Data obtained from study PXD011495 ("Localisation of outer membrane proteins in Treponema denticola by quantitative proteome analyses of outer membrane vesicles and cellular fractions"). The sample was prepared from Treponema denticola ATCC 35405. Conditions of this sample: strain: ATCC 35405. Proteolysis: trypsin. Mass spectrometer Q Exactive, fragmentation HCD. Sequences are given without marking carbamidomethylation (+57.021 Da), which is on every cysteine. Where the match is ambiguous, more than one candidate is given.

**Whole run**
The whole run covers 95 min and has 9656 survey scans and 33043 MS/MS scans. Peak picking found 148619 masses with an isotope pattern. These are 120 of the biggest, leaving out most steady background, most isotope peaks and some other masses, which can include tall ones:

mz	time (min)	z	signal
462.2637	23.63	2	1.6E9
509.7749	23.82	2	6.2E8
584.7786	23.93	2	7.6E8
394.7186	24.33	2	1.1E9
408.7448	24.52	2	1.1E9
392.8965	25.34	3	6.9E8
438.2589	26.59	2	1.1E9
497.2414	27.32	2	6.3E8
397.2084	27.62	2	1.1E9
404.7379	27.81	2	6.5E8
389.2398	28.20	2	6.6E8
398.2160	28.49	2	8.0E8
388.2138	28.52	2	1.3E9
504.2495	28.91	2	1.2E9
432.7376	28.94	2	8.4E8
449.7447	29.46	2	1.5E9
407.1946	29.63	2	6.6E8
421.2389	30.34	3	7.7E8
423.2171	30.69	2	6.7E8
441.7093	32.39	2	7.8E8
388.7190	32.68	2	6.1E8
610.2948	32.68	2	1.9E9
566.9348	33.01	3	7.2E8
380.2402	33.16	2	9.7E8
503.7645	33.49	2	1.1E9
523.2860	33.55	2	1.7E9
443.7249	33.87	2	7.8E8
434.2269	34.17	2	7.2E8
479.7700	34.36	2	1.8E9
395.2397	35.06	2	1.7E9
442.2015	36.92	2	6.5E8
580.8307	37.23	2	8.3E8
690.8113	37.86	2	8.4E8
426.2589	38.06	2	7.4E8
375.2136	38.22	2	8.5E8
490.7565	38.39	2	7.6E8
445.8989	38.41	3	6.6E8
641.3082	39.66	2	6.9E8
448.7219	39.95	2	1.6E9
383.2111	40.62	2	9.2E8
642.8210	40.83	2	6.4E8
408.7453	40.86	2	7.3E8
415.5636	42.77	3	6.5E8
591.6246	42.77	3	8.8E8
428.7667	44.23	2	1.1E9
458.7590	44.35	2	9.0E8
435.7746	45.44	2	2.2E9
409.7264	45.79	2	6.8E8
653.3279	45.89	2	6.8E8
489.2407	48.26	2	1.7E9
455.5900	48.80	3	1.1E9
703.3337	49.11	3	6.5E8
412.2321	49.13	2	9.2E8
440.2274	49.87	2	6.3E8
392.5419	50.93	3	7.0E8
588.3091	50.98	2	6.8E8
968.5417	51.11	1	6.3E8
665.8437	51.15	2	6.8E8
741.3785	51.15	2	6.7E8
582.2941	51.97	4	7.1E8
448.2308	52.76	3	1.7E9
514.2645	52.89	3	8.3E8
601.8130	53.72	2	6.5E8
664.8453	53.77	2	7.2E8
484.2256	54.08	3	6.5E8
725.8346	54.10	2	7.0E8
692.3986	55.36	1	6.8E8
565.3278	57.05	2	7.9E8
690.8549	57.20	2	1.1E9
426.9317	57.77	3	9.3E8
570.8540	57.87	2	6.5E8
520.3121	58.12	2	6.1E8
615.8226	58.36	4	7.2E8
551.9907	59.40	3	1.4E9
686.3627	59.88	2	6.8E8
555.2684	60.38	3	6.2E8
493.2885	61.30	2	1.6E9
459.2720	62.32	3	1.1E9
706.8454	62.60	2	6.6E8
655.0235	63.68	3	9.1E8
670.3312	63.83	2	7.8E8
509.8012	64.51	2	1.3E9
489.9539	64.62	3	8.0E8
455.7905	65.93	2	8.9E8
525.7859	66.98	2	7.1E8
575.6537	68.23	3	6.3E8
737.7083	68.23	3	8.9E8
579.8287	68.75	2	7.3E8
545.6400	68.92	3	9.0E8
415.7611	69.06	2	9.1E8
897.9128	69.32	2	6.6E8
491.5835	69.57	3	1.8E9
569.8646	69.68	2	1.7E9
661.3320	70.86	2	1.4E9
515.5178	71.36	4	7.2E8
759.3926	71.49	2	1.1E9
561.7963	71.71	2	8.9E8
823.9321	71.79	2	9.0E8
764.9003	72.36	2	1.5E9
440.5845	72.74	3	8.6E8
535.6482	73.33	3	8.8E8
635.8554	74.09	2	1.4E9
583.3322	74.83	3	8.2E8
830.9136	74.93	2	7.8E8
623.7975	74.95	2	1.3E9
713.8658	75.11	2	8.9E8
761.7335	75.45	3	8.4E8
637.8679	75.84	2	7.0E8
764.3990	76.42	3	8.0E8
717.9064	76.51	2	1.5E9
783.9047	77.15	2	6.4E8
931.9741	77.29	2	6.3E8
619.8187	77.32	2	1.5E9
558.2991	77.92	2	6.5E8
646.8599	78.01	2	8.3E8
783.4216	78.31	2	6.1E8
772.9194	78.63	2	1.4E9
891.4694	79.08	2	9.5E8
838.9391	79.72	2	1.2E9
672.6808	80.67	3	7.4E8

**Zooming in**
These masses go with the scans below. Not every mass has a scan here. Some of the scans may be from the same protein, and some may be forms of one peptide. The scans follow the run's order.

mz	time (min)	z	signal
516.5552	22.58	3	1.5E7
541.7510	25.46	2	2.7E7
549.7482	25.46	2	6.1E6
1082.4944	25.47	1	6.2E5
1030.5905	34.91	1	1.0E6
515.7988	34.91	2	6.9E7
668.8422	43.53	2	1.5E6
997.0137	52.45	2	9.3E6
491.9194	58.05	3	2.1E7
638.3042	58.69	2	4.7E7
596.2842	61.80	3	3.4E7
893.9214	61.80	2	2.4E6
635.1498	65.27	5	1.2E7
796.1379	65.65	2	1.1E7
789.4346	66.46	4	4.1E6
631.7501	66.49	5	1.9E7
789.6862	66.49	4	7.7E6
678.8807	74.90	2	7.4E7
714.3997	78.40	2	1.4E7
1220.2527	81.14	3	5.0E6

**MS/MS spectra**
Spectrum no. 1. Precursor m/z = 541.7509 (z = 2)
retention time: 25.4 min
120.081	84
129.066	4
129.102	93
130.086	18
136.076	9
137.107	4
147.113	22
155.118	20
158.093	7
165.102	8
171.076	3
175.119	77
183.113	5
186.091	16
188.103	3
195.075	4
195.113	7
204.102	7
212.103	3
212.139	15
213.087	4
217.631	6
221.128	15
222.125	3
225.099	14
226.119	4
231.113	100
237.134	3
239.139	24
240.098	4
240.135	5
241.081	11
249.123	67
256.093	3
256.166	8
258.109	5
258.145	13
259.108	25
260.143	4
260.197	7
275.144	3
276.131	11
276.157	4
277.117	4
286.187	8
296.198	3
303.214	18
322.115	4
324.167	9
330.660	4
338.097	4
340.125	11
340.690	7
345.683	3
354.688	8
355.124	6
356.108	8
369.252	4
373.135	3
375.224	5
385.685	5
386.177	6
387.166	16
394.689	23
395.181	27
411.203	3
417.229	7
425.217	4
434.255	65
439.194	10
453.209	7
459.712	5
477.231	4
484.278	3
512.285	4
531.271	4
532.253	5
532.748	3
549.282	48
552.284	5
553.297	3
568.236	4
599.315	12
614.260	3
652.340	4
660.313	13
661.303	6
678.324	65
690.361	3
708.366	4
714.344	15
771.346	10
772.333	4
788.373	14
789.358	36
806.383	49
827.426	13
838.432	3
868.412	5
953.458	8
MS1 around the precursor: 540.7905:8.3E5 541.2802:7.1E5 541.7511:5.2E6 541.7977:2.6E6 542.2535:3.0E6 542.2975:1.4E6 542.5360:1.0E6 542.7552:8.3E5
Fragment matches:
* 175.119 = y1 +R
* 303.214 = y2 +K
* 434.255 = y3 +M
* 549.282 = y4 +D
* 275.144 = y4(2+)
* 678.324 = y5 +E
* 806.383 = y6 +Q
* 953.458 = y7 +F
* 477.231 = y7(2+)
* 277.117 = b2 +EF
* 158.093 = y1-NH3
* 286.187 = y2-NH3
* 417.229 = y3-NH3
* 531.271 = y4-H2O
* 532.253 = y4-NH3
* 660.313 = y5-H2O
* 661.303 = y5-NH3
* 330.660 = y5-H2O(2+)
* 788.373 = y6-H2O
* 789.358 = y6-NH3
* 394.689 = y6-H2O(2+)
* 395.181 = y6-NH3(2+)
* 259.108 = b2-H2O
* 387.166 = b3-H2O
* 249.123 = a2
* 532.748 = precursor-H2O(2+)
* 240.098 = int. QE-H2O
* 258.109 = int. QE
* 260.143 = int. MK
* 355.124 = int. QED-H2O
* 373.135 = int. QED
* 120.081 = imm. F
Hits: {"EFQEDMKR": 0.99}
From: Dicarboxylate transporter, periplasmic dicarboxylate-binding protein, putative (TDE_1020, Q73NY1)

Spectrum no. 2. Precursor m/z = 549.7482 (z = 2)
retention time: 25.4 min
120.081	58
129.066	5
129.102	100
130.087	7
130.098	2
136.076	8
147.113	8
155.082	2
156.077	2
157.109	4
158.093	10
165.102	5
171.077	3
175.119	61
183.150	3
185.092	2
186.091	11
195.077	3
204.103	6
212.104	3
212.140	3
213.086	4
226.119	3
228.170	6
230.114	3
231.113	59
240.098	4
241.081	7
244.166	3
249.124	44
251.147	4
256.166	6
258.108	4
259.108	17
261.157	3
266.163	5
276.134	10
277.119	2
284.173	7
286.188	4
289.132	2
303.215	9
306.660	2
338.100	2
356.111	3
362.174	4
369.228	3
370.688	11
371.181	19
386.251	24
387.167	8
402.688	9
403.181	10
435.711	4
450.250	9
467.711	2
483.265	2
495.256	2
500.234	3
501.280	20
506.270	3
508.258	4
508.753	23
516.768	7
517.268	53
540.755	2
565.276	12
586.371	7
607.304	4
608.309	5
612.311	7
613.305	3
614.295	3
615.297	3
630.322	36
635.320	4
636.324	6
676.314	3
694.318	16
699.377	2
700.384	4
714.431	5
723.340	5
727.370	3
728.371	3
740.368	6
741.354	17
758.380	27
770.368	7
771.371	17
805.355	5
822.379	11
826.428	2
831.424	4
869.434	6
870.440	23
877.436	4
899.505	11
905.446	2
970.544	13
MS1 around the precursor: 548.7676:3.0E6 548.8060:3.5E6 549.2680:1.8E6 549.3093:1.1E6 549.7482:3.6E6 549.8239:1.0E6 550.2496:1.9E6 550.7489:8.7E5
Against scan 1, this peptide measures about 15.99 Da heavier. The peaks in common include scan 1's b2, y1 and y2. Moved by the same mass: that scan's y3 to 450.250, y4 to 565.276, y5 to 694.318, y6 to 822.379.
Fragment matches:
* 175.119 = y1 +R
* 303.215 = y2 +K
* 450.250 = y3 +M(ox)
* 565.276 = y4 +D
* 694.318 = y5 +E
* 822.379 = y6 +Q
* 277.119 = b2 +EF
* 157.109 = y1-H2O
* 158.093 = y1-NH3
* 286.188 = y2-NH3
* 386.251 = y3-CH4SO
* 501.280 = y4-CH4SO
* 630.322 = y5-CH4SO
* 676.314 = y5-H2O
* 758.380 = y6-CH4SO
* 805.355 = y6-NH3
* 402.688 = y6-H2O(2+)
* 403.181 = y6-NH3(2+)
* 905.446 = y7-CH4SO
* 259.108 = b2-H2O
* 387.167 = b3-H2O
* 249.124 = a2
* 120.081 = imm. F
Hits: {"EFQEDM(ox)KR": 0.99}
From: Dicarboxylate transporter, periplasmic dicarboxylate-binding protein, putative (TDE_1020, Q73NY1)

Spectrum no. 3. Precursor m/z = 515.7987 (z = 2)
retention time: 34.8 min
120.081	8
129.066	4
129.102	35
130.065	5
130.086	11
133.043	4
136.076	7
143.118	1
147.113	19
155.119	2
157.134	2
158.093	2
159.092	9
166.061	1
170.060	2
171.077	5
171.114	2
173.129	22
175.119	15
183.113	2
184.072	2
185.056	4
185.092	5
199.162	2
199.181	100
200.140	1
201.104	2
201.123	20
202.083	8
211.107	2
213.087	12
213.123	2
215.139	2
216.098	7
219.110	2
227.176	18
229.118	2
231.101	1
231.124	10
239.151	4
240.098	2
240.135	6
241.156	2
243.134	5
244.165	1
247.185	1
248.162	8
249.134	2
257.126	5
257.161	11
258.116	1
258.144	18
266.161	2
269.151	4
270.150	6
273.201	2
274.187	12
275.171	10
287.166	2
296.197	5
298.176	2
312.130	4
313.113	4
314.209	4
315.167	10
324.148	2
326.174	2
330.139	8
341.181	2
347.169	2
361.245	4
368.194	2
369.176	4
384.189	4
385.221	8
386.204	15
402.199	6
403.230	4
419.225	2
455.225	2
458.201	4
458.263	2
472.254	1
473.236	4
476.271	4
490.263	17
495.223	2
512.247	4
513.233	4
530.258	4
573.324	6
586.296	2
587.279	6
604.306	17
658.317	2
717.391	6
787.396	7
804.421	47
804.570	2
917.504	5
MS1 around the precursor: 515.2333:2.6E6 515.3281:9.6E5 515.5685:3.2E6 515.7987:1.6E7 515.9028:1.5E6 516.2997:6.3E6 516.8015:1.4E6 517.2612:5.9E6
Fragment matches:
* 147.113 = y1 +K
* 275.171 = y2 +Q
* 403.230 = y3 +Q
* 490.263 = y4 +S
* 604.306 = y5 +N
* 717.391 = y6 +L
* 804.421 = y7 +S
* 917.504 = y8 +I
* 227.176 = b2 +II
* 314.209 = b3 +S
* 129.102 = y1-H2O
* 130.086 = y1-NH3
* 257.161 = y2-H2O
* 258.144 = y2-NH3
* 385.221 = y3-H2O
* 386.204 = y3-NH3
* 472.254 = y4-H2O
* 473.236 = y4-NH3
* 586.296 = y5-H2O
* 587.279 = y5-NH3
* 787.396 = y7-NH3
* 296.197 = b3-H2O
* 199.181 = a2
* 173.129 = int. IS-CO
* 183.113 = int. IS-H2O
* 184.072 = int. NS-H2O
* 201.123 = int. IS
* 202.083 = int. NS
* 216.098 = int. SQ
* 257.126 = int. QQ
* 312.130 = int. NSQ-H2O
* 315.167 = int. SLN
* 330.139 = int. NSQ
* 402.199 = int. SLNS
* 458.201 = int. NSQQ
Hits: {"IISLNSQQK": 0.99}
From: Dicarboxylate transporter, periplasmic dicarboxylate-binding protein, putative (TDE_1020, Q73NY1)

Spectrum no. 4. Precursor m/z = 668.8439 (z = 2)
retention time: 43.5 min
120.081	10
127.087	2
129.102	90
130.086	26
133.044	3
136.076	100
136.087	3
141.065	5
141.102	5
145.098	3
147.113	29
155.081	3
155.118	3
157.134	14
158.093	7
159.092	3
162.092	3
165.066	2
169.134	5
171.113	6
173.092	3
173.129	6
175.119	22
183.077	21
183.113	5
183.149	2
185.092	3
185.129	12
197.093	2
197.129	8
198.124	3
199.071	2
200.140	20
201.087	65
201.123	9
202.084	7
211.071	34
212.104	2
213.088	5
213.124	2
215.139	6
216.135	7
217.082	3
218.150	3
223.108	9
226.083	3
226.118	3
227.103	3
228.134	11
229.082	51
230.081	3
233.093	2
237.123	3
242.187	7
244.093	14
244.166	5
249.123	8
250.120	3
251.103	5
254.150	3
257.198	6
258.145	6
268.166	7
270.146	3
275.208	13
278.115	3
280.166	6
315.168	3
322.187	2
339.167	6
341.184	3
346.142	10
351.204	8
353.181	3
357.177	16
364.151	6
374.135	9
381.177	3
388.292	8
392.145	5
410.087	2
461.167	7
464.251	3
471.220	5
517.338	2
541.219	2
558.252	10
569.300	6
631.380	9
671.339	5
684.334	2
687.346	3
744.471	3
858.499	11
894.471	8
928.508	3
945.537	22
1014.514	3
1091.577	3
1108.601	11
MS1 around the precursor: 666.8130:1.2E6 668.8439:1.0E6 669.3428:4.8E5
Fragment matches:
* 147.113 = y1 +K
* 275.208 = y2 +K
* 388.292 = y3 +L
* 517.338 = y4 +E
* 631.380 = y5 +N
* 858.499 = y7 +NL
* 945.537 = y8 +S
* 1108.601 = y9 +Y
* 229.082 = b2 +(+26)-DS
* 392.145 = b3 +Y
* 129.102 = y1-H2O
* 130.086 = y1-NH3
* 257.198 = y2-H2O
* 928.508 = y8-NH3
* 1091.577 = y9-NH3
* 211.071 = b2-H2O
* 374.135 = b3-H2O
* 461.167 = b4-H2O
* 201.087 = a2
* 364.151 = a3
* 200.140 = int. NL-CO
* 202.084 = int. SN
* 223.108 = int. SY-CO
* 226.083 = int. NE-H2O
* 228.134 = int. NL
* 233.093 = int. SY-H2O
* 242.187 = int. LK
* 244.093 = int. NE
* 251.103 = int. SY
* 315.168 = int. SNL
* 339.167 = int. LNE-H2O
* 357.177 = int. LNE
* 471.220 = int. NLNE
* 136.076 = imm. Y
Hits: {"(+26)-DSYSNLNELKK": 0.75, "other": 0.25}
From: Dicarboxylate transporter, periplasmic dicarboxylate-binding protein, putative (TDE_1020, Q73NY1), if the peptide is right

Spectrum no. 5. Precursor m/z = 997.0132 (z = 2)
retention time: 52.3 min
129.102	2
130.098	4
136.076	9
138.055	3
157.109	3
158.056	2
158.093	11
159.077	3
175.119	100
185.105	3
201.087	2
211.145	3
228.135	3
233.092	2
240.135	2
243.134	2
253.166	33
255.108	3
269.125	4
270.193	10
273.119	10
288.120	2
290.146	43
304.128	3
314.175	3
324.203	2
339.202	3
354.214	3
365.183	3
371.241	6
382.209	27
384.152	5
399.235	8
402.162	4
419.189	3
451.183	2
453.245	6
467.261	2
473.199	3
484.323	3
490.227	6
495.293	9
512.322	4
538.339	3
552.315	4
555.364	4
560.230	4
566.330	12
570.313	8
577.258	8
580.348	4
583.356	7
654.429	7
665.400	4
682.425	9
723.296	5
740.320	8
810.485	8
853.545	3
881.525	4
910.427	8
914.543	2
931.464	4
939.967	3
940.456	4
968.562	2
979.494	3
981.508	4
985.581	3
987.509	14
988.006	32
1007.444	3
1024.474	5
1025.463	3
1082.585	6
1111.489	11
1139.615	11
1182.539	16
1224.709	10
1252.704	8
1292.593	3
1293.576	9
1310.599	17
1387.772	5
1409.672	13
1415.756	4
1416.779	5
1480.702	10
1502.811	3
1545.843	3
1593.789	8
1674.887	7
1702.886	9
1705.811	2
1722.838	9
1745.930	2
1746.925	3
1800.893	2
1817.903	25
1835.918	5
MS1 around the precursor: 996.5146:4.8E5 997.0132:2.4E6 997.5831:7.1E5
Fragment matches: none
Hits: none found

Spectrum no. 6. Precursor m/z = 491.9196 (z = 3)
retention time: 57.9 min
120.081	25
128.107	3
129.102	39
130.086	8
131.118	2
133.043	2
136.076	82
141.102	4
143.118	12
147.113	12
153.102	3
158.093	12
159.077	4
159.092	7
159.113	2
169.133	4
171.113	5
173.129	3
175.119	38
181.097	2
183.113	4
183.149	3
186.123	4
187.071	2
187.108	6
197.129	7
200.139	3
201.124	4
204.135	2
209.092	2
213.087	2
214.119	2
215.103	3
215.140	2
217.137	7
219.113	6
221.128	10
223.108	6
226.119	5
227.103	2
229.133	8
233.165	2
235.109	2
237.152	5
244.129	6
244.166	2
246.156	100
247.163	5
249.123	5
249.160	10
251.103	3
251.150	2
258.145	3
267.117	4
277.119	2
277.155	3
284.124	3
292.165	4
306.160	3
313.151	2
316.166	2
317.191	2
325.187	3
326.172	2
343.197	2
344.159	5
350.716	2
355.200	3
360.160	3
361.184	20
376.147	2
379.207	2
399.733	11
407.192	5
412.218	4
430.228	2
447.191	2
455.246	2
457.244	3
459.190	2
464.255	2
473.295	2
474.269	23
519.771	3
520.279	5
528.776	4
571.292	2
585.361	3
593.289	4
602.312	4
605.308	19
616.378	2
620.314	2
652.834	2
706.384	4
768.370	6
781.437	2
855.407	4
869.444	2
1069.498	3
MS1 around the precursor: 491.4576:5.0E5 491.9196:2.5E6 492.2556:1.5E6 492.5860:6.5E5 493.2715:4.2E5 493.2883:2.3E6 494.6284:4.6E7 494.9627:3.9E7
Fragment matches:
* 175.119 = y1 +R
* 246.156 = y2 +A
* 361.184 = y3 +D
* 181.097 = y3(2+)
* 474.269 = y4 +L
* 605.308 = y5 +M
* 768.370 = y6 +Y
* 855.407 = y7 +S
* 1069.498 = y9 +DV
* 277.155 = b2 +LY
* 520.279 = b4 +KD
* 706.384 = b6 +VS
* 869.444 = b7 +Y
* 158.093 = y1-NH3
* 229.133 = y2-NH3
* 344.159 = y3-NH3
* 457.244 = y4-NH3
* 602.312 = b5-NH3
* 249.160 = a2
* 159.077 = int. DA-CO
* 159.113 = int. VS-CO
* 187.071 = int. DA
* 187.108 = int. VS
* 215.103 = int. DV
* 223.108 = int. SY-CO
* 244.129 = int. KD
* 251.103 = int. SY
* 292.165 = int. YK
* 343.197 = int. KDV
* 360.160 = int. MLD
* 407.192 = int. YKD
* 430.228 = int. KDVS
* 136.076 = imm. Y
Hits: {"LYKDVSYMLDAR": 0.99}
From: Dicarboxylate transporter, periplasmic dicarboxylate-binding protein, putative (TDE_1020, Q73NY1)

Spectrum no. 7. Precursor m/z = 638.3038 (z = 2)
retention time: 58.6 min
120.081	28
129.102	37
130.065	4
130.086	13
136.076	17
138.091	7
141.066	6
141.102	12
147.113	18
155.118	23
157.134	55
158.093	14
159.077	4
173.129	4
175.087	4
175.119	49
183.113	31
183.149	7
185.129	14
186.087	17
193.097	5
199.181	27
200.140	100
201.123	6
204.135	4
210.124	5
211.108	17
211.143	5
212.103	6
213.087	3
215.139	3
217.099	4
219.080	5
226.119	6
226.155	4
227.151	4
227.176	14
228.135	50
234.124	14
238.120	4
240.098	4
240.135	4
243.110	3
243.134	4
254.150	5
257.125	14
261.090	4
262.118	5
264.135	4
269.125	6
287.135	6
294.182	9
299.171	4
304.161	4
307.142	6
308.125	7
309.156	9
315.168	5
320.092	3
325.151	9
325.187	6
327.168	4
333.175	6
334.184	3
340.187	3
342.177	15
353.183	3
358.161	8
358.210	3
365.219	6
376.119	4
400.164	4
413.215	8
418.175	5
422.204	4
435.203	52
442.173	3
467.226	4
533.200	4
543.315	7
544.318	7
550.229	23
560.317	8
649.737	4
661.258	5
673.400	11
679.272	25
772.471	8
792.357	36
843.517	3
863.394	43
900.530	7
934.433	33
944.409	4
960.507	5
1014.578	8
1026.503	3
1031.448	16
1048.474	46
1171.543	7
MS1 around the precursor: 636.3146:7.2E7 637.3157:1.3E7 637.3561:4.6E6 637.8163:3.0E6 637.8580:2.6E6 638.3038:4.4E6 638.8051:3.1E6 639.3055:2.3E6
Fragment matches:
* 175.119 = y1 +R
* 304.161 = y2 +E
* 435.203 = y3 +M
* 550.229 = y4 +D
* 679.272 = y5 +E
* 792.357 = y6 +L
* 863.394 = y7 +A
* 934.433 = y8 +A
* 1048.474 = y9 +N
* 228.135 = b2 +NL
* 342.177 = b3 +N
* 413.215 = b4 +A
* 158.093 = y1-NH3
* 287.135 = y2-NH3
* 418.175 = y3-NH3
* 533.200 = y4-NH3
* 661.258 = y5-H2O
* 1031.448 = y9-NH3
* 210.124 = b2-H2O
* 211.108 = b2-NH3
* 325.151 = b3-NH3
* 467.226 = b5-NH3
* 200.140 = a2
* 157.134 = int. AL-CO
* 185.129 = int. AL
* 186.087 = int. NA
* 215.139 = int. LE-CO
* 243.134 = int. LE
* 257.125 = int. NAA
* 261.090 = int. ME
* 299.171 = int. LNA
* 358.161 = int. LED
* 376.119 = int. EDM
Hits: {"NLNAALEDMER": 0.99}
From: Dicarboxylate transporter, periplasmic dicarboxylate-binding protein, putative (TDE_1020, Q73NY1)

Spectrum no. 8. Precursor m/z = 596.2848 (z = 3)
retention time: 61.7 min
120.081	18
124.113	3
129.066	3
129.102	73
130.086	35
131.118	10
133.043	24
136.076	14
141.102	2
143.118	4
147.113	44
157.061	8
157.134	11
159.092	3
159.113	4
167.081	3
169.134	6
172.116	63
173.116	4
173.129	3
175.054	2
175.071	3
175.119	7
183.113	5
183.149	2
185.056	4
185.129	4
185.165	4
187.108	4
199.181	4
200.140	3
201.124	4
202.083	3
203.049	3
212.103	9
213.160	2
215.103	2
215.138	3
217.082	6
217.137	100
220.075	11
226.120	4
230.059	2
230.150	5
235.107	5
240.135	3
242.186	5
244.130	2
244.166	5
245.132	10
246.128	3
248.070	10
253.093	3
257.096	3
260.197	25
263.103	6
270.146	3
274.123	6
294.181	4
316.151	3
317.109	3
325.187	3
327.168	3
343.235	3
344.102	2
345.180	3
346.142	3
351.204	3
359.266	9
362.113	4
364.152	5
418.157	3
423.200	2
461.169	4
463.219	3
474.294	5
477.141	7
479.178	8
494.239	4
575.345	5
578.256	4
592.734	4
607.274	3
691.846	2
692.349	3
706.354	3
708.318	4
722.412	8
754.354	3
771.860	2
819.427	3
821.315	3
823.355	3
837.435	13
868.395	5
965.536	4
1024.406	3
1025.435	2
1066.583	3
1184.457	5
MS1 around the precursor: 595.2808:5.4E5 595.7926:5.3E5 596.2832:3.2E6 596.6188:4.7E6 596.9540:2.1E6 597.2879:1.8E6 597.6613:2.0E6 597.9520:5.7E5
Fragment matches:
* 147.113 = y1 +K
* 260.197 = y2 +L
* 359.266 = y3 +V
* 474.294 = y4 +D
* 575.345 = y5 +T
* 722.412 = y6 +F
* 837.435 = y7 +D
* 965.536 = y8 +K
* 1066.583 = y9 +T
* 691.846 = y12(2+) +SND
* 771.860 = y13(2+) +C
* 245.132 = b2 +ML
* 129.102 = y1-H2O
* 130.086 = y1-NH3
* 242.186 = y2-H2O
* 819.427 = y7-H2O
* 217.137 = a2
* 316.151 = int. TDV
* 317.109 = int. SND
* 327.168 = int. DTK-H2O
* 344.102 = int. CSN-H2O
* 345.180 = int. DTK
* 346.142 = int. DFT-H2O
* 362.113 = int. CSN
* 364.152 = int. DFT
* 418.157 = int. SNDT
* 463.219 = int. FTDV
* 477.141 = int. CSND
* 479.178 = int. DFTD
* 120.081 = imm. F
* 133.043 = imm. C(cam)
* 692.349 = y12(2+)+i
Hits: {"MLCSNDTKDFTDVLK": 0.99}
From: Dicarboxylate transporter, periplasmic dicarboxylate-binding protein, putative (TDE_1020, Q73NY1)

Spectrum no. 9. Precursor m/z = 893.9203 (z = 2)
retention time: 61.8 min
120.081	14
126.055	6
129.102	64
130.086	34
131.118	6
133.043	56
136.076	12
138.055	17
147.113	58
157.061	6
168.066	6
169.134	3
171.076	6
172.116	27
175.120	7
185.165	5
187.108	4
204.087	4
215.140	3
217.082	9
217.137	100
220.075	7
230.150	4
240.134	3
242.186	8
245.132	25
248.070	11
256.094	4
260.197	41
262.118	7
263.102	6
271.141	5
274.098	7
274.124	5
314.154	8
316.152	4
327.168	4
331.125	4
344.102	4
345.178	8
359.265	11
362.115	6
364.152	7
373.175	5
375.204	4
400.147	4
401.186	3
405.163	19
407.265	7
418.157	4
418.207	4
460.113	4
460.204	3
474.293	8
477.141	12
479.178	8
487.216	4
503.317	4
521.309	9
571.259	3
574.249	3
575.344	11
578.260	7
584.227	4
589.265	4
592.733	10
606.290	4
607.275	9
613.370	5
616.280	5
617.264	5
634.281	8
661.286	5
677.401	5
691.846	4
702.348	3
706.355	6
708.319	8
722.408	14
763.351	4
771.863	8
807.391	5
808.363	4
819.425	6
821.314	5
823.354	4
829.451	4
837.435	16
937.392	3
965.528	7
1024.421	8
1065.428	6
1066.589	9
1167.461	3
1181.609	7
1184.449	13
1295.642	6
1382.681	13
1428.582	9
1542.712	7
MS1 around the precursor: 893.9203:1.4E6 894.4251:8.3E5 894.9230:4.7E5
The same neutral mass as scan 8, at another charge and at about the same time. Shared peaks include scan 8's y4, y5, y6, y7, y8, y9, y12(2+) and y13(2+).
Fragment matches:
* 147.113 = y1 +K
* 260.197 = y2 +L
* 359.265 = y3 +V
* 474.293 = y4 +D
* 575.344 = y5 +T
* 722.408 = y6 +F
* 837.435 = y7 +D
* 965.528 = y8 +K
* 1066.589 = y9 +T
* 1181.609 = y10 +D
* 1295.642 = y11 +N
* 1382.681 = y12 +S
* 691.846 = y12(2+)
* 1542.712 = y13 +C
* 771.863 = y13(2+)
* 245.132 = b2 +ML
* 405.163 = b3 +C
* 1065.428 = b9
* 1428.582 = b12 +FTD
* 129.102 = y1-H2O
* 130.086 = y1-NH3
* 242.186 = y2-H2O
* 819.425 = y7-H2O
* 763.351 = y13-NH3(2+)
* 217.137 = a2
* 217.082 = int. DT
* 220.075 = int. CS-CO
* 230.150 = int. TK
* 248.070 = int. CS
* 263.102 = int. DF
* 274.124 = int. LC
* 316.152 = int. TDV
* 327.168 = int. DTK-H2O
* 331.125 = int. NDT
* 344.102 = int. CSN-H2O
* 345.178 = int. DTK
* 362.115 = int. CSN
* 364.152 = int. DFT
* 418.157 = int. SNDT
* 460.204 = int. DTKD
* 477.141 = int. CSND
* 479.178 = int. DFTD
* 120.081 = imm. F
* 133.043 = imm. C(cam)
Hits: {"MLCSNDTKDFTDVLK": 0.99}
From: Dicarboxylate transporter, periplasmic dicarboxylate-binding protein, putative (TDE_1020, Q73NY1)

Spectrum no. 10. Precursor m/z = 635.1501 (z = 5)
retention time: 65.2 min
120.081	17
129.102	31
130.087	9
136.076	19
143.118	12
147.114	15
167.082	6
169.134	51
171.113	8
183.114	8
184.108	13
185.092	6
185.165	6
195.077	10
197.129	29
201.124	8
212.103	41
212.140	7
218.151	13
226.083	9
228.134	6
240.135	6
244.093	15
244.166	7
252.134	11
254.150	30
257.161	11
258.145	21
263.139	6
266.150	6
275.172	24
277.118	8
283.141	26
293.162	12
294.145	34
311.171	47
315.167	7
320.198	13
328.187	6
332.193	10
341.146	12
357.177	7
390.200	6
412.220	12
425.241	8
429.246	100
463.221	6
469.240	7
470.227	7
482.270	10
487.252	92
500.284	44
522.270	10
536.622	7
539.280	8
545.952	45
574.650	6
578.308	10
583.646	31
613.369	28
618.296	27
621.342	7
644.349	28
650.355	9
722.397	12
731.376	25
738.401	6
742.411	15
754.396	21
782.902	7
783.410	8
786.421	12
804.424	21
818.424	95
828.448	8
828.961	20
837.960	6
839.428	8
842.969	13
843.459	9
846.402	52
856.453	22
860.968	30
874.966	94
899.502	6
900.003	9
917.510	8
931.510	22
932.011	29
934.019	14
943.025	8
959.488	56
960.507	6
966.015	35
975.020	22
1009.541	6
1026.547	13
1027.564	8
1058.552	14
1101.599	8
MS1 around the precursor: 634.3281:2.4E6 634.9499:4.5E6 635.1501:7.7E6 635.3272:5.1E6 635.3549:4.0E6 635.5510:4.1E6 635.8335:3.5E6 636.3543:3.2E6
Fragment matches:
* 147.114 = y1 +K
* 218.151 = y2 +A
* 332.193 = y3 +N
* 429.246 = y4 +P
* 500.284 = y5 +A
* 613.369 = y6 +L
* 742.411 = y7 +E
* 856.453 = y8 +N
* 754.396 = b13(2+)
* 782.902 = b14(2+) +G
* 522.270 = b14(3+)
* 818.424 = b15(2+) +A
* 545.952 = b15(3+)
* 874.966 = b16(2+) +I
* 583.646 = b16(3+)
* 931.510 = b17(2+) +L
* 621.342 = b17(3+)
* 975.020 = b18(2+) +S
* 650.355 = b18(3+)
* 1101.599 = b21(2+) +PVG
* 129.102 = y1-H2O
* 130.087 = y1-NH3
* 201.124 = y2-NH3
* 315.167 = y3-NH3
* 412.220 = y4-NH3
* 839.428 = y8-NH3
* 1009.541 = y10-NH3
* 212.140 = b2-CH4SO
* 966.015 = b18-H2O(2+)
* 244.093 = int. DGA
* 254.150 = int. PVG
* 283.141 = int. PGQ
* 357.177 = int. QID
* 783.410 = b14(2+)+i
* 932.011 = b17(2+)+i
Hits: {"M(ox)KPSRPGQRPQIDGAILSPVGLNELAPNAK picked at isotope +1": 0.85, "MKPSRP(ox)GQRPQIDGAILSPVGLNELAPNAK picked at isotope +1": 0.10}
From: Dicarboxylate transporter, periplasmic dicarboxylate-binding protein, putative (TDE_1020, Q73NY1)

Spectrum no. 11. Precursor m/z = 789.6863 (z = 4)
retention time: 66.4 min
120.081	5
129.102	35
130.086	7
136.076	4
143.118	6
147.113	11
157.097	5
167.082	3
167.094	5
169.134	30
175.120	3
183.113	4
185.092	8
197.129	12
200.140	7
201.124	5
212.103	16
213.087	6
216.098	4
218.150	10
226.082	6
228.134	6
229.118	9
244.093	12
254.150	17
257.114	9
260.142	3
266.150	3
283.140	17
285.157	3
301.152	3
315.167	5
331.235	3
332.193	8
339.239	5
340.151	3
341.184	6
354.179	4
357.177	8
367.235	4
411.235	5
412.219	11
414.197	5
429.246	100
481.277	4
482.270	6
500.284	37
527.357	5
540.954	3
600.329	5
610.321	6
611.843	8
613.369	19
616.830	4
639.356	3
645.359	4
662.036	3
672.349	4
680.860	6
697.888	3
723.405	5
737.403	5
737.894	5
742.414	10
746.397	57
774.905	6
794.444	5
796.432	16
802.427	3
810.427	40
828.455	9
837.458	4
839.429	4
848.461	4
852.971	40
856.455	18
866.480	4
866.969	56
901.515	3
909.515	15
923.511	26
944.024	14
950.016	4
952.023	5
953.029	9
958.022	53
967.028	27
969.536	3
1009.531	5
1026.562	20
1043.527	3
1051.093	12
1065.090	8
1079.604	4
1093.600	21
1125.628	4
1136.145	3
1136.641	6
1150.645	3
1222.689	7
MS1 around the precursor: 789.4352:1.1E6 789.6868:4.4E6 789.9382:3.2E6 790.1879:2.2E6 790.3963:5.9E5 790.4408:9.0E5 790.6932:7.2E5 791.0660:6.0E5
Fragment matches:
* 147.113 = y1 +K
* 218.150 = y2 +A
* 332.193 = y3 +N
* 429.246 = y4 +P
* 500.284 = y5 +A
* 613.369 = y6 +L
* 742.414 = y7 +E
* 856.455 = y8 +N
* 969.536 = y9 +L
* 1026.562 = y10 +G
* 1125.628 = y11 +V
* 1222.689 = y12 +P
* 611.843 = y12(2+)
* 260.142 = b2 +MK
* 600.329 = b5 +PSR
* 746.397 = b13(2+)
* 774.905 = b14(2+) +G
* 810.427 = b15(2+) +A
* 866.969 = b16(2+) +I
* 923.511 = b17(2+) +L
* 967.028 = b18(2+) +S
* 1065.090 = b20(2+) +PV
* 1093.600 = b21(2+) +G
* 129.102 = y1-H2O
* 130.086 = y1-NH3
* 200.140 = y2-H2O
* 201.124 = y2-NH3
* 315.167 = y3-NH3
* 411.235 = y4-H2O
* 412.219 = y4-NH3
* 839.429 = y8-NH3
* 1009.531 = y10-NH3
* 958.022 = b18-H2O(2+)
* 157.097 = int. VG
* 167.082 = int. PS-H2O
* 169.134 = int. PV-CO
* 185.092 = int. PS
* 197.129 = int. PV
* 212.103 = int. PN
* 216.098 = int. NE-CO
* 226.082 = int. NE-H2O
* 228.134 = int. LN
* 229.118 = int. ID
* 244.093 = int. NE
* 254.150 = int. PVG
* 283.140 = int. PGQ
* 285.157 = int. GLN
* 341.184 = int. SPVG
* 354.179 = int. APNA
* 357.177 = int. QID
* 367.235 = int. PVGL
* 414.197 = int. QIDG
* 481.277 = int. PVGLN
* 610.321 = int. PVGLNE
Hits: {"MKPSRPGQRPQIDGAILSPVGLNELAPNAK picked at isotope +1": 0.99}
From: Dicarboxylate transporter, periplasmic dicarboxylate-binding protein, putative (TDE_1020, Q73NY1)

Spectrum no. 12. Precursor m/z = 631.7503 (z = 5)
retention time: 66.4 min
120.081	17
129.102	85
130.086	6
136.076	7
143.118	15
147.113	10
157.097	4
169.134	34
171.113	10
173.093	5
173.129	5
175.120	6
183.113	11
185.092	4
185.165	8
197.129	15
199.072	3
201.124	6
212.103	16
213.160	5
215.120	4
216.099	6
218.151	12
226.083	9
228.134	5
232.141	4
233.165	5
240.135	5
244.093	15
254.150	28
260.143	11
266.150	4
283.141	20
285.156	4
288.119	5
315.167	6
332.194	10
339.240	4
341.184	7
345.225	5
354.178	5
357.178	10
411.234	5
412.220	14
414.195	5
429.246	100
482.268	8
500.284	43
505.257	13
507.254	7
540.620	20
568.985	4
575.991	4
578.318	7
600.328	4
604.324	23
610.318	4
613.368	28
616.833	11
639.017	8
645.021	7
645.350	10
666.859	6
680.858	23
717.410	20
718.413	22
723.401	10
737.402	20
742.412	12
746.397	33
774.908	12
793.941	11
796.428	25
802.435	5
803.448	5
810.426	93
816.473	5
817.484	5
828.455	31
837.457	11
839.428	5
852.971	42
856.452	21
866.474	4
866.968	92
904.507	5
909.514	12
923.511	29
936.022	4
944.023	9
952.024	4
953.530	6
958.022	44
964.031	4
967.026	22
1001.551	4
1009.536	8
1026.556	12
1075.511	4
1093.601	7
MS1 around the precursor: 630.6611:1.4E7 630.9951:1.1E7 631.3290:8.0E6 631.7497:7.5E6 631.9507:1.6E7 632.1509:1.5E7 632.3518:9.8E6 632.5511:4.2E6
Fragment matches:
* 147.113 = y1 +K
* 218.151 = y2 +A
* 332.194 = y3 +N
* 429.246 = y4 +P
* 500.284 = y5 +A
* 613.368 = y6 +L
* 742.412 = y7 +E
* 856.452 = y8 +N
* 1026.556 = y10 +GL
* 904.507 = y26(3+)
* 260.143 = b2 +MK
* 600.328 = b5 +PSR
* 746.397 = b13(2+)
* 774.908 = b14(2+) +G
* 810.426 = b15(2+) +A
* 540.620 = b15(3+)
* 866.968 = b16(2+) +I
* 578.318 = b16(3+)
* 923.511 = b17(2+) +L
* 967.026 = b18(2+) +S
* 645.021 = b18(3+)
* 1093.601 = b21(2+) +PVG
* 129.102 = y1-H2O
* 130.086 = y1-NH3
* 201.124 = y2-NH3
* 315.167 = y3-NH3
* 411.234 = y4-H2O
* 412.220 = y4-NH3
* 839.428 = y8-NH3
* 1009.536 = y10-NH3
* 1001.551 = y20-H2O(2+)
* 958.022 = b18-H2O(2+)
* 143.118 = int. GL-CO
* 157.097 = int. VG
* 169.134 = int. PV-CO
* 171.113 = int. GL
* 185.092 = int. PS
* 197.129 = int. PV
* 212.103 = int. PN
* 216.099 = int. NE-CO
* 226.083 = int. NE-H2O
* 228.134 = int. LN
* 244.093 = int. NE
* 254.150 = int. PVG
* 283.141 = int. PGQ
* 285.156 = int. GLN
* 341.184 = int. SPVG
* 354.178 = int. APNA
* 357.178 = int. QID
* 610.318 = int. PVGLNE
* 645.350 = b18(3+)+i
Hits: {"MKPSRPGQRPQIDGAILSPVGLNELAPNAK": 0.99}
From: Dicarboxylate transporter, periplasmic dicarboxylate-binding protein, putative (TDE_1020, Q73NY1)

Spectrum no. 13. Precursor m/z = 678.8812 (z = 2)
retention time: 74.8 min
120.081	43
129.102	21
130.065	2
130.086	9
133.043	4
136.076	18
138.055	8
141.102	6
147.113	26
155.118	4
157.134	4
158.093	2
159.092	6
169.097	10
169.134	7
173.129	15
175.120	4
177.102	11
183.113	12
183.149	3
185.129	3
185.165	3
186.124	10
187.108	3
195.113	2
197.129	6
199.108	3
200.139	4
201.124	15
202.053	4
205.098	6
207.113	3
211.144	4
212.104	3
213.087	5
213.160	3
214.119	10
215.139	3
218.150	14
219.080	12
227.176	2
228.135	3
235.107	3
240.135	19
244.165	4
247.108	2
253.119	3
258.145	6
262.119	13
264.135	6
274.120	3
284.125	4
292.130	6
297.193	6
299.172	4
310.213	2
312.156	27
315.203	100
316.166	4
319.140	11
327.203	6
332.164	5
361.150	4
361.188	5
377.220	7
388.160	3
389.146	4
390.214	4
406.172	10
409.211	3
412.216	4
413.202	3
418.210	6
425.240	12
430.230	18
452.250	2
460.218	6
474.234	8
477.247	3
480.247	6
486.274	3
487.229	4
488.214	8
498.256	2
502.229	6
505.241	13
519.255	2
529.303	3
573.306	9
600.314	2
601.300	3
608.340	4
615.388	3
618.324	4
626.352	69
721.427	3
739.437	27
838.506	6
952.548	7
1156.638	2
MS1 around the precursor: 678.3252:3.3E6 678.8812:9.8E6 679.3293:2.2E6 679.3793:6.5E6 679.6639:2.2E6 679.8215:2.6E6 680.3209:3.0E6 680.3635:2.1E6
Fragment matches:
* 147.113 = y1 +K
* 218.150 = y2 +A
* 315.203 = y3 +P
* 430.230 = y4 +D
* 529.303 = y5 +V
* 626.352 = y6 +P
* 739.437 = y7 +L
* 838.506 = y8 +V
* 952.548 = y9 +N
* 1156.638 = y11 +GF
* 201.124 = b2 +IS
* 258.145 = b3 +G
* 519.255 = b5 +FN
* 618.324 = b6 +V
* 129.102 = y1-H2O
* 130.086 = y1-NH3
* 200.139 = y2-H2O
* 297.193 = y3-H2O
* 412.216 = y4-H2O
* 413.202 = y4-NH3
* 608.340 = y6-H2O
* 721.427 = y7-H2O
* 183.113 = b2-H2O
* 240.135 = b3-H2O
* 502.229 = b5-NH3
* 600.314 = b6-H2O
* 601.300 = b6-NH3
* 173.129 = a2
* 141.102 = int. PA-CO
* 169.097 = int. PA
* 169.134 = int. PV-CO
* 177.102 = int. GF-CO
* 183.149 = int. LP-CO
* 185.165 = int. VL-CO
* 186.124 = int. NV-CO
* 197.129 = int. PV
* 205.098 = int. GF
* 211.144 = int. LP
* 213.087 = int. DP
* 213.160 = int. VL
* 214.119 = int. NV
* 262.119 = int. FN
* 274.120 = int. SGF-H2O
* 284.125 = int. DPA
* 292.130 = int. SGF
* 310.213 = int. VLP
* 312.156 = int. PVD
* 319.140 = int. GFN
* 327.203 = int. NVL
* 361.188 = int. FNV
* 406.172 = int. SGFN
* 409.211 = int. PVDP
* 418.210 = int. GFNV
* 425.240 = int. LPVD
* 480.247 = int. PVDPA
* 120.081 = imm. F
Hits: {"ISGFNVLPVDPAK": 0.99}
From: Dicarboxylate transporter, periplasmic dicarboxylate-binding protein, putative (TDE_1020, Q73NY1)

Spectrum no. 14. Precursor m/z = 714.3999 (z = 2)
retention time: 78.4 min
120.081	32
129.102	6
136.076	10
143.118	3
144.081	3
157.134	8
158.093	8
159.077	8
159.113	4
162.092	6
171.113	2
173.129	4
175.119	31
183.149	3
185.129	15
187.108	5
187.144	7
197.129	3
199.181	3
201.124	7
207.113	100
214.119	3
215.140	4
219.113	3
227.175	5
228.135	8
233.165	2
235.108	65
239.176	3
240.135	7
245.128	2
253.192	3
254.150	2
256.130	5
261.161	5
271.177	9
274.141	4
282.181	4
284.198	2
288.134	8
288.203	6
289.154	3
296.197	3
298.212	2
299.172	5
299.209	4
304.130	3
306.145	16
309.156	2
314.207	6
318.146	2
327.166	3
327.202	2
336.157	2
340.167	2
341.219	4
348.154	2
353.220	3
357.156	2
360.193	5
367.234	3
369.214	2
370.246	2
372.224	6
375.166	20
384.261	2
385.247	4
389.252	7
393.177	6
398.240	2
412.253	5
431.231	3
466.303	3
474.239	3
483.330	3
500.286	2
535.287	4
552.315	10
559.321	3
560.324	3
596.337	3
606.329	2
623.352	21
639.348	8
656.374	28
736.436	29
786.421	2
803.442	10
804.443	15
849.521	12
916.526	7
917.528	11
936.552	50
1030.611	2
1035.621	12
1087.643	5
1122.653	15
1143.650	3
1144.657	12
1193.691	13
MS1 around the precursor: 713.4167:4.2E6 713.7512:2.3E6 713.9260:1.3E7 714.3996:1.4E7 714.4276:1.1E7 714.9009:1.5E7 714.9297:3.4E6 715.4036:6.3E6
Fragment matches:
* 175.119 = y1 +R
* 288.203 = y2 +L
* 389.252 = y3 +T
* 552.315 = y4 +Y
* 623.352 = y5 +A
* 736.436 = y6 +L
* 849.521 = y7 +I
* 936.552 = y8 +S
* 1035.621 = y9 +V
* 1122.653 = y10 +S
* 1193.691 = y11 +A
* 235.108 = b2 +SF
* 306.145 = b3 +A
* 393.177 = b4 +S
* 158.093 = y1-NH3
* 271.177 = y2-NH3
* 372.224 = y3-NH3
* 535.287 = y4-NH3
* 606.329 = y5-NH3
* 288.134 = b3-H2O
* 375.166 = b4-H2O
* 474.239 = b5-H2O
* 207.113 = a2
* 157.134 = int. LA-CO
* 159.077 = int. AS
* 159.113 = int. SV-CO
* 173.129 = int. SI-CO
* 185.129 = int. LA
* 187.108 = int. SV
* 187.144 = int. TL-CO
* 197.129 = int. TL-H2O
* 199.181 = int. IL-CO
* 201.124 = int. SI
* 215.140 = int. TL
* 219.113 = int. FA
* 227.175 = int. IL
* 256.130 = int. SVS-H2O
* 274.141 = int. SVS
* 296.197 = int. SIL-H2O
* 298.212 = int. ILA
* 314.207 = int. SIL
* 318.146 = int. AYT-H2O
* 336.157 = int. AYT
* 385.247 = int. SILA
* 120.081 = imm. F
* 136.076 = imm. Y
Hits: {"SFASVSILAYTLR": 0.99}
From: Dicarboxylate transporter, periplasmic dicarboxylate-binding protein, putative (TDE_1020, Q73NY1)

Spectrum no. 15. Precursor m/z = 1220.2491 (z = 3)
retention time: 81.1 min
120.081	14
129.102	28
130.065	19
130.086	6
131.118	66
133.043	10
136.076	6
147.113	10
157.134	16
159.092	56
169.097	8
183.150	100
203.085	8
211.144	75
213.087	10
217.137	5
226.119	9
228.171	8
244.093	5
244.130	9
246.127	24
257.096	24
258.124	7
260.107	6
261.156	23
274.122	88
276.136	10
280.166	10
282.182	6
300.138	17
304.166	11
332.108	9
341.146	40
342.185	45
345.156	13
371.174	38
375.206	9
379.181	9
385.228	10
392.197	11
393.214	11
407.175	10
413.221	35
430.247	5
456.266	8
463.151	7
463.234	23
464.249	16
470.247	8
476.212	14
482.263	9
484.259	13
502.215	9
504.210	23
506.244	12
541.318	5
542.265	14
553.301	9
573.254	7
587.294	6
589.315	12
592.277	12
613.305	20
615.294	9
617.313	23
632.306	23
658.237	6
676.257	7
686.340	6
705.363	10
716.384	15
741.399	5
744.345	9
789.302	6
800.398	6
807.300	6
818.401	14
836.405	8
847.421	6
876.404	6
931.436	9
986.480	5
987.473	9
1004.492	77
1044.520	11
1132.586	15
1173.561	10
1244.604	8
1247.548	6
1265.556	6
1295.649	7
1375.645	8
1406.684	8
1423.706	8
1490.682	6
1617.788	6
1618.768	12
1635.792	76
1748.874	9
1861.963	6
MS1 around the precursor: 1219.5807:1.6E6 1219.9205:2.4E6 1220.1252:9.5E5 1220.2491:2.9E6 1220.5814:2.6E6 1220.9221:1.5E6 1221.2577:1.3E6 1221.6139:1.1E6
Fragment matches:
* 147.113 = y1 +K
* 261.156 = y2 +N
* 392.197 = y3 +M
* 463.234 = y4 +A
* 592.277 = y5 +E
* 705.363 = y6 +L
* 836.405 = y7 +M
* 1004.492 = y9 +PA
* 1132.586 = y10 +K
* 1295.649 = y11 +Y
* 1423.706 = y12 +Q
* 1635.792 = y14 +PD
* 818.401 = y14(2+)
* 1748.874 = y15 +I
* 1861.963 = y16 +L
* 274.122 = b2 +LC
* 371.174 = b3 +P
* 484.259 = b4 +I
* 615.294 = b5 +M
* 686.340 = b6 +A
* 1375.645 = b24(2+)
* 129.102 = y1-H2O
* 130.086 = y1-NH3
* 244.130 = y2-NH3
* 986.480 = y9-H2O
* 987.473 = y9-NH3
* 1406.684 = y12-NH3
* 1617.788 = y14-H2O
* 1618.768 = y14-NH3
* 246.127 = a2
* 456.266 = a4
* 260.107 = int. MAG
* 276.136 = int. AGF
* 300.138 = int. PAM
* 304.166 = int. GFV
* 332.108 = int. SDE
* 341.146 = int. PDQ
* 342.185 = int. PIM
* 345.156 = int. SWA
* 375.206 = int. AGFV
* 407.175 = int. MAGF
* 413.221 = int. PIMA
* 463.151 = int. MSDE
* 470.247 = int. PIMAG
* 502.215 = int. CPIM
* 504.210 = int. PDQY
* 542.265 = int. PAMLE
* 613.305 = int. PAMLEA
* 617.313 = int. PIMAGF
* 632.306 = int. PDQYK
* 120.081 = imm. F
* 133.043 = imm. C(cam)
* 136.076 = imm. Y
* 159.092 = imm. W
Hits: {"LCPIMAGFVMSDESWALIPDQYKPAMLEAMNK picked at isotope +2": 0.99}
From: Dicarboxylate transporter, periplasmic dicarboxylate-binding protein, putative (TDE_1020, Q73NY1)

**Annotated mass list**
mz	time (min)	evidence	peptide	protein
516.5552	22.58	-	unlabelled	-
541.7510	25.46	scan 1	EFQEDMKR	Dicarboxylate transporter, periplasmic dicarboxylate-binding protein, putative (Q73NY1)
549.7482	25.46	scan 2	EFQEDM(ox)KR	Dicarboxylate transporter, periplasmic dicarboxylate-binding protein, putative (Q73NY1)
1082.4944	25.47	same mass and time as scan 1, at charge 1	EFQEDMKR	Dicarboxylate transporter, periplasmic dicarboxylate-binding protein, putative (Q73NY1)
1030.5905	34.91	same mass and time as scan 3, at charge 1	IISLNSQQK	Dicarboxylate transporter, periplasmic dicarboxylate-binding protein, putative (Q73NY1)
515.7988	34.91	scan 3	IISLNSQQK	Dicarboxylate transporter, periplasmic dicarboxylate-binding protein, putative (Q73NY1)
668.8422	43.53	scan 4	(+26)-DSYSNLNELKK (uncertain)	Dicarboxylate transporter, periplasmic dicarboxylate-binding protein, putative (Q73NY1), if the peptide is right
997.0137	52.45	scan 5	unlabelled	-
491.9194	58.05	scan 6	LYKDVSYMLDAR	Dicarboxylate transporter, periplasmic dicarboxylate-binding protein, putative (Q73NY1)
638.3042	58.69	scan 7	NLNAALEDMER	Dicarboxylate transporter, periplasmic dicarboxylate-binding protein, putative (Q73NY1)
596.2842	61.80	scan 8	MLCSNDTKDFTDVLK	Dicarboxylate transporter, periplasmic dicarboxylate-binding protein, putative (Q73NY1)
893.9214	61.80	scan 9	MLCSNDTKDFTDVLK	Dicarboxylate transporter, periplasmic dicarboxylate-binding protein, putative (Q73NY1)
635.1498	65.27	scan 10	M(ox)KPSRPGQRPQIDGAILSPVGLNELAPNAK picked at isotope +1 (site uncertain)	Dicarboxylate transporter, periplasmic dicarboxylate-binding protein, putative (Q73NY1)
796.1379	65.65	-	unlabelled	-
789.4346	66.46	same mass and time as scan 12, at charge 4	MKPSRPGQRPQIDGAILSPVGLNELAPNAK	Dicarboxylate transporter, periplasmic dicarboxylate-binding protein, putative (Q73NY1)
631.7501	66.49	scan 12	MKPSRPGQRPQIDGAILSPVGLNELAPNAK	Dicarboxylate transporter, periplasmic dicarboxylate-binding protein, putative (Q73NY1)
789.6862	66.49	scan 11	MKPSRPGQRPQIDGAILSPVGLNELAPNAK picked at isotope +1	Dicarboxylate transporter, periplasmic dicarboxylate-binding protein, putative (Q73NY1)
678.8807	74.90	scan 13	ISGFNVLPVDPAK	Dicarboxylate transporter, periplasmic dicarboxylate-binding protein, putative (Q73NY1)
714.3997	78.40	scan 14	SFASVSILAYTLR	Dicarboxylate transporter, periplasmic dicarboxylate-binding protein, putative (Q73NY1)
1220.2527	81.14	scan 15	LCPIMAGFVMSDESWALIPDQYKPAMLEAMNK picked at isotope +2	Dicarboxylate transporter, periplasmic dicarboxylate-binding protein, putative (Q73NY1)

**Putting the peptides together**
- Scans 1, 2, 3, 6, 7, 8, 9, 10, 11, 12, 13, 14 and 15: 9 peptides of Dicarboxylate transporter, periplasmic dicarboxylate-binding protein, putative (TDE_1020, Q73NY1). These scans cover residues 77-106, 172-199, 212-268, 272-282, 295-303 and 309-316 of its 342 residues. Scan 4 may belong here too.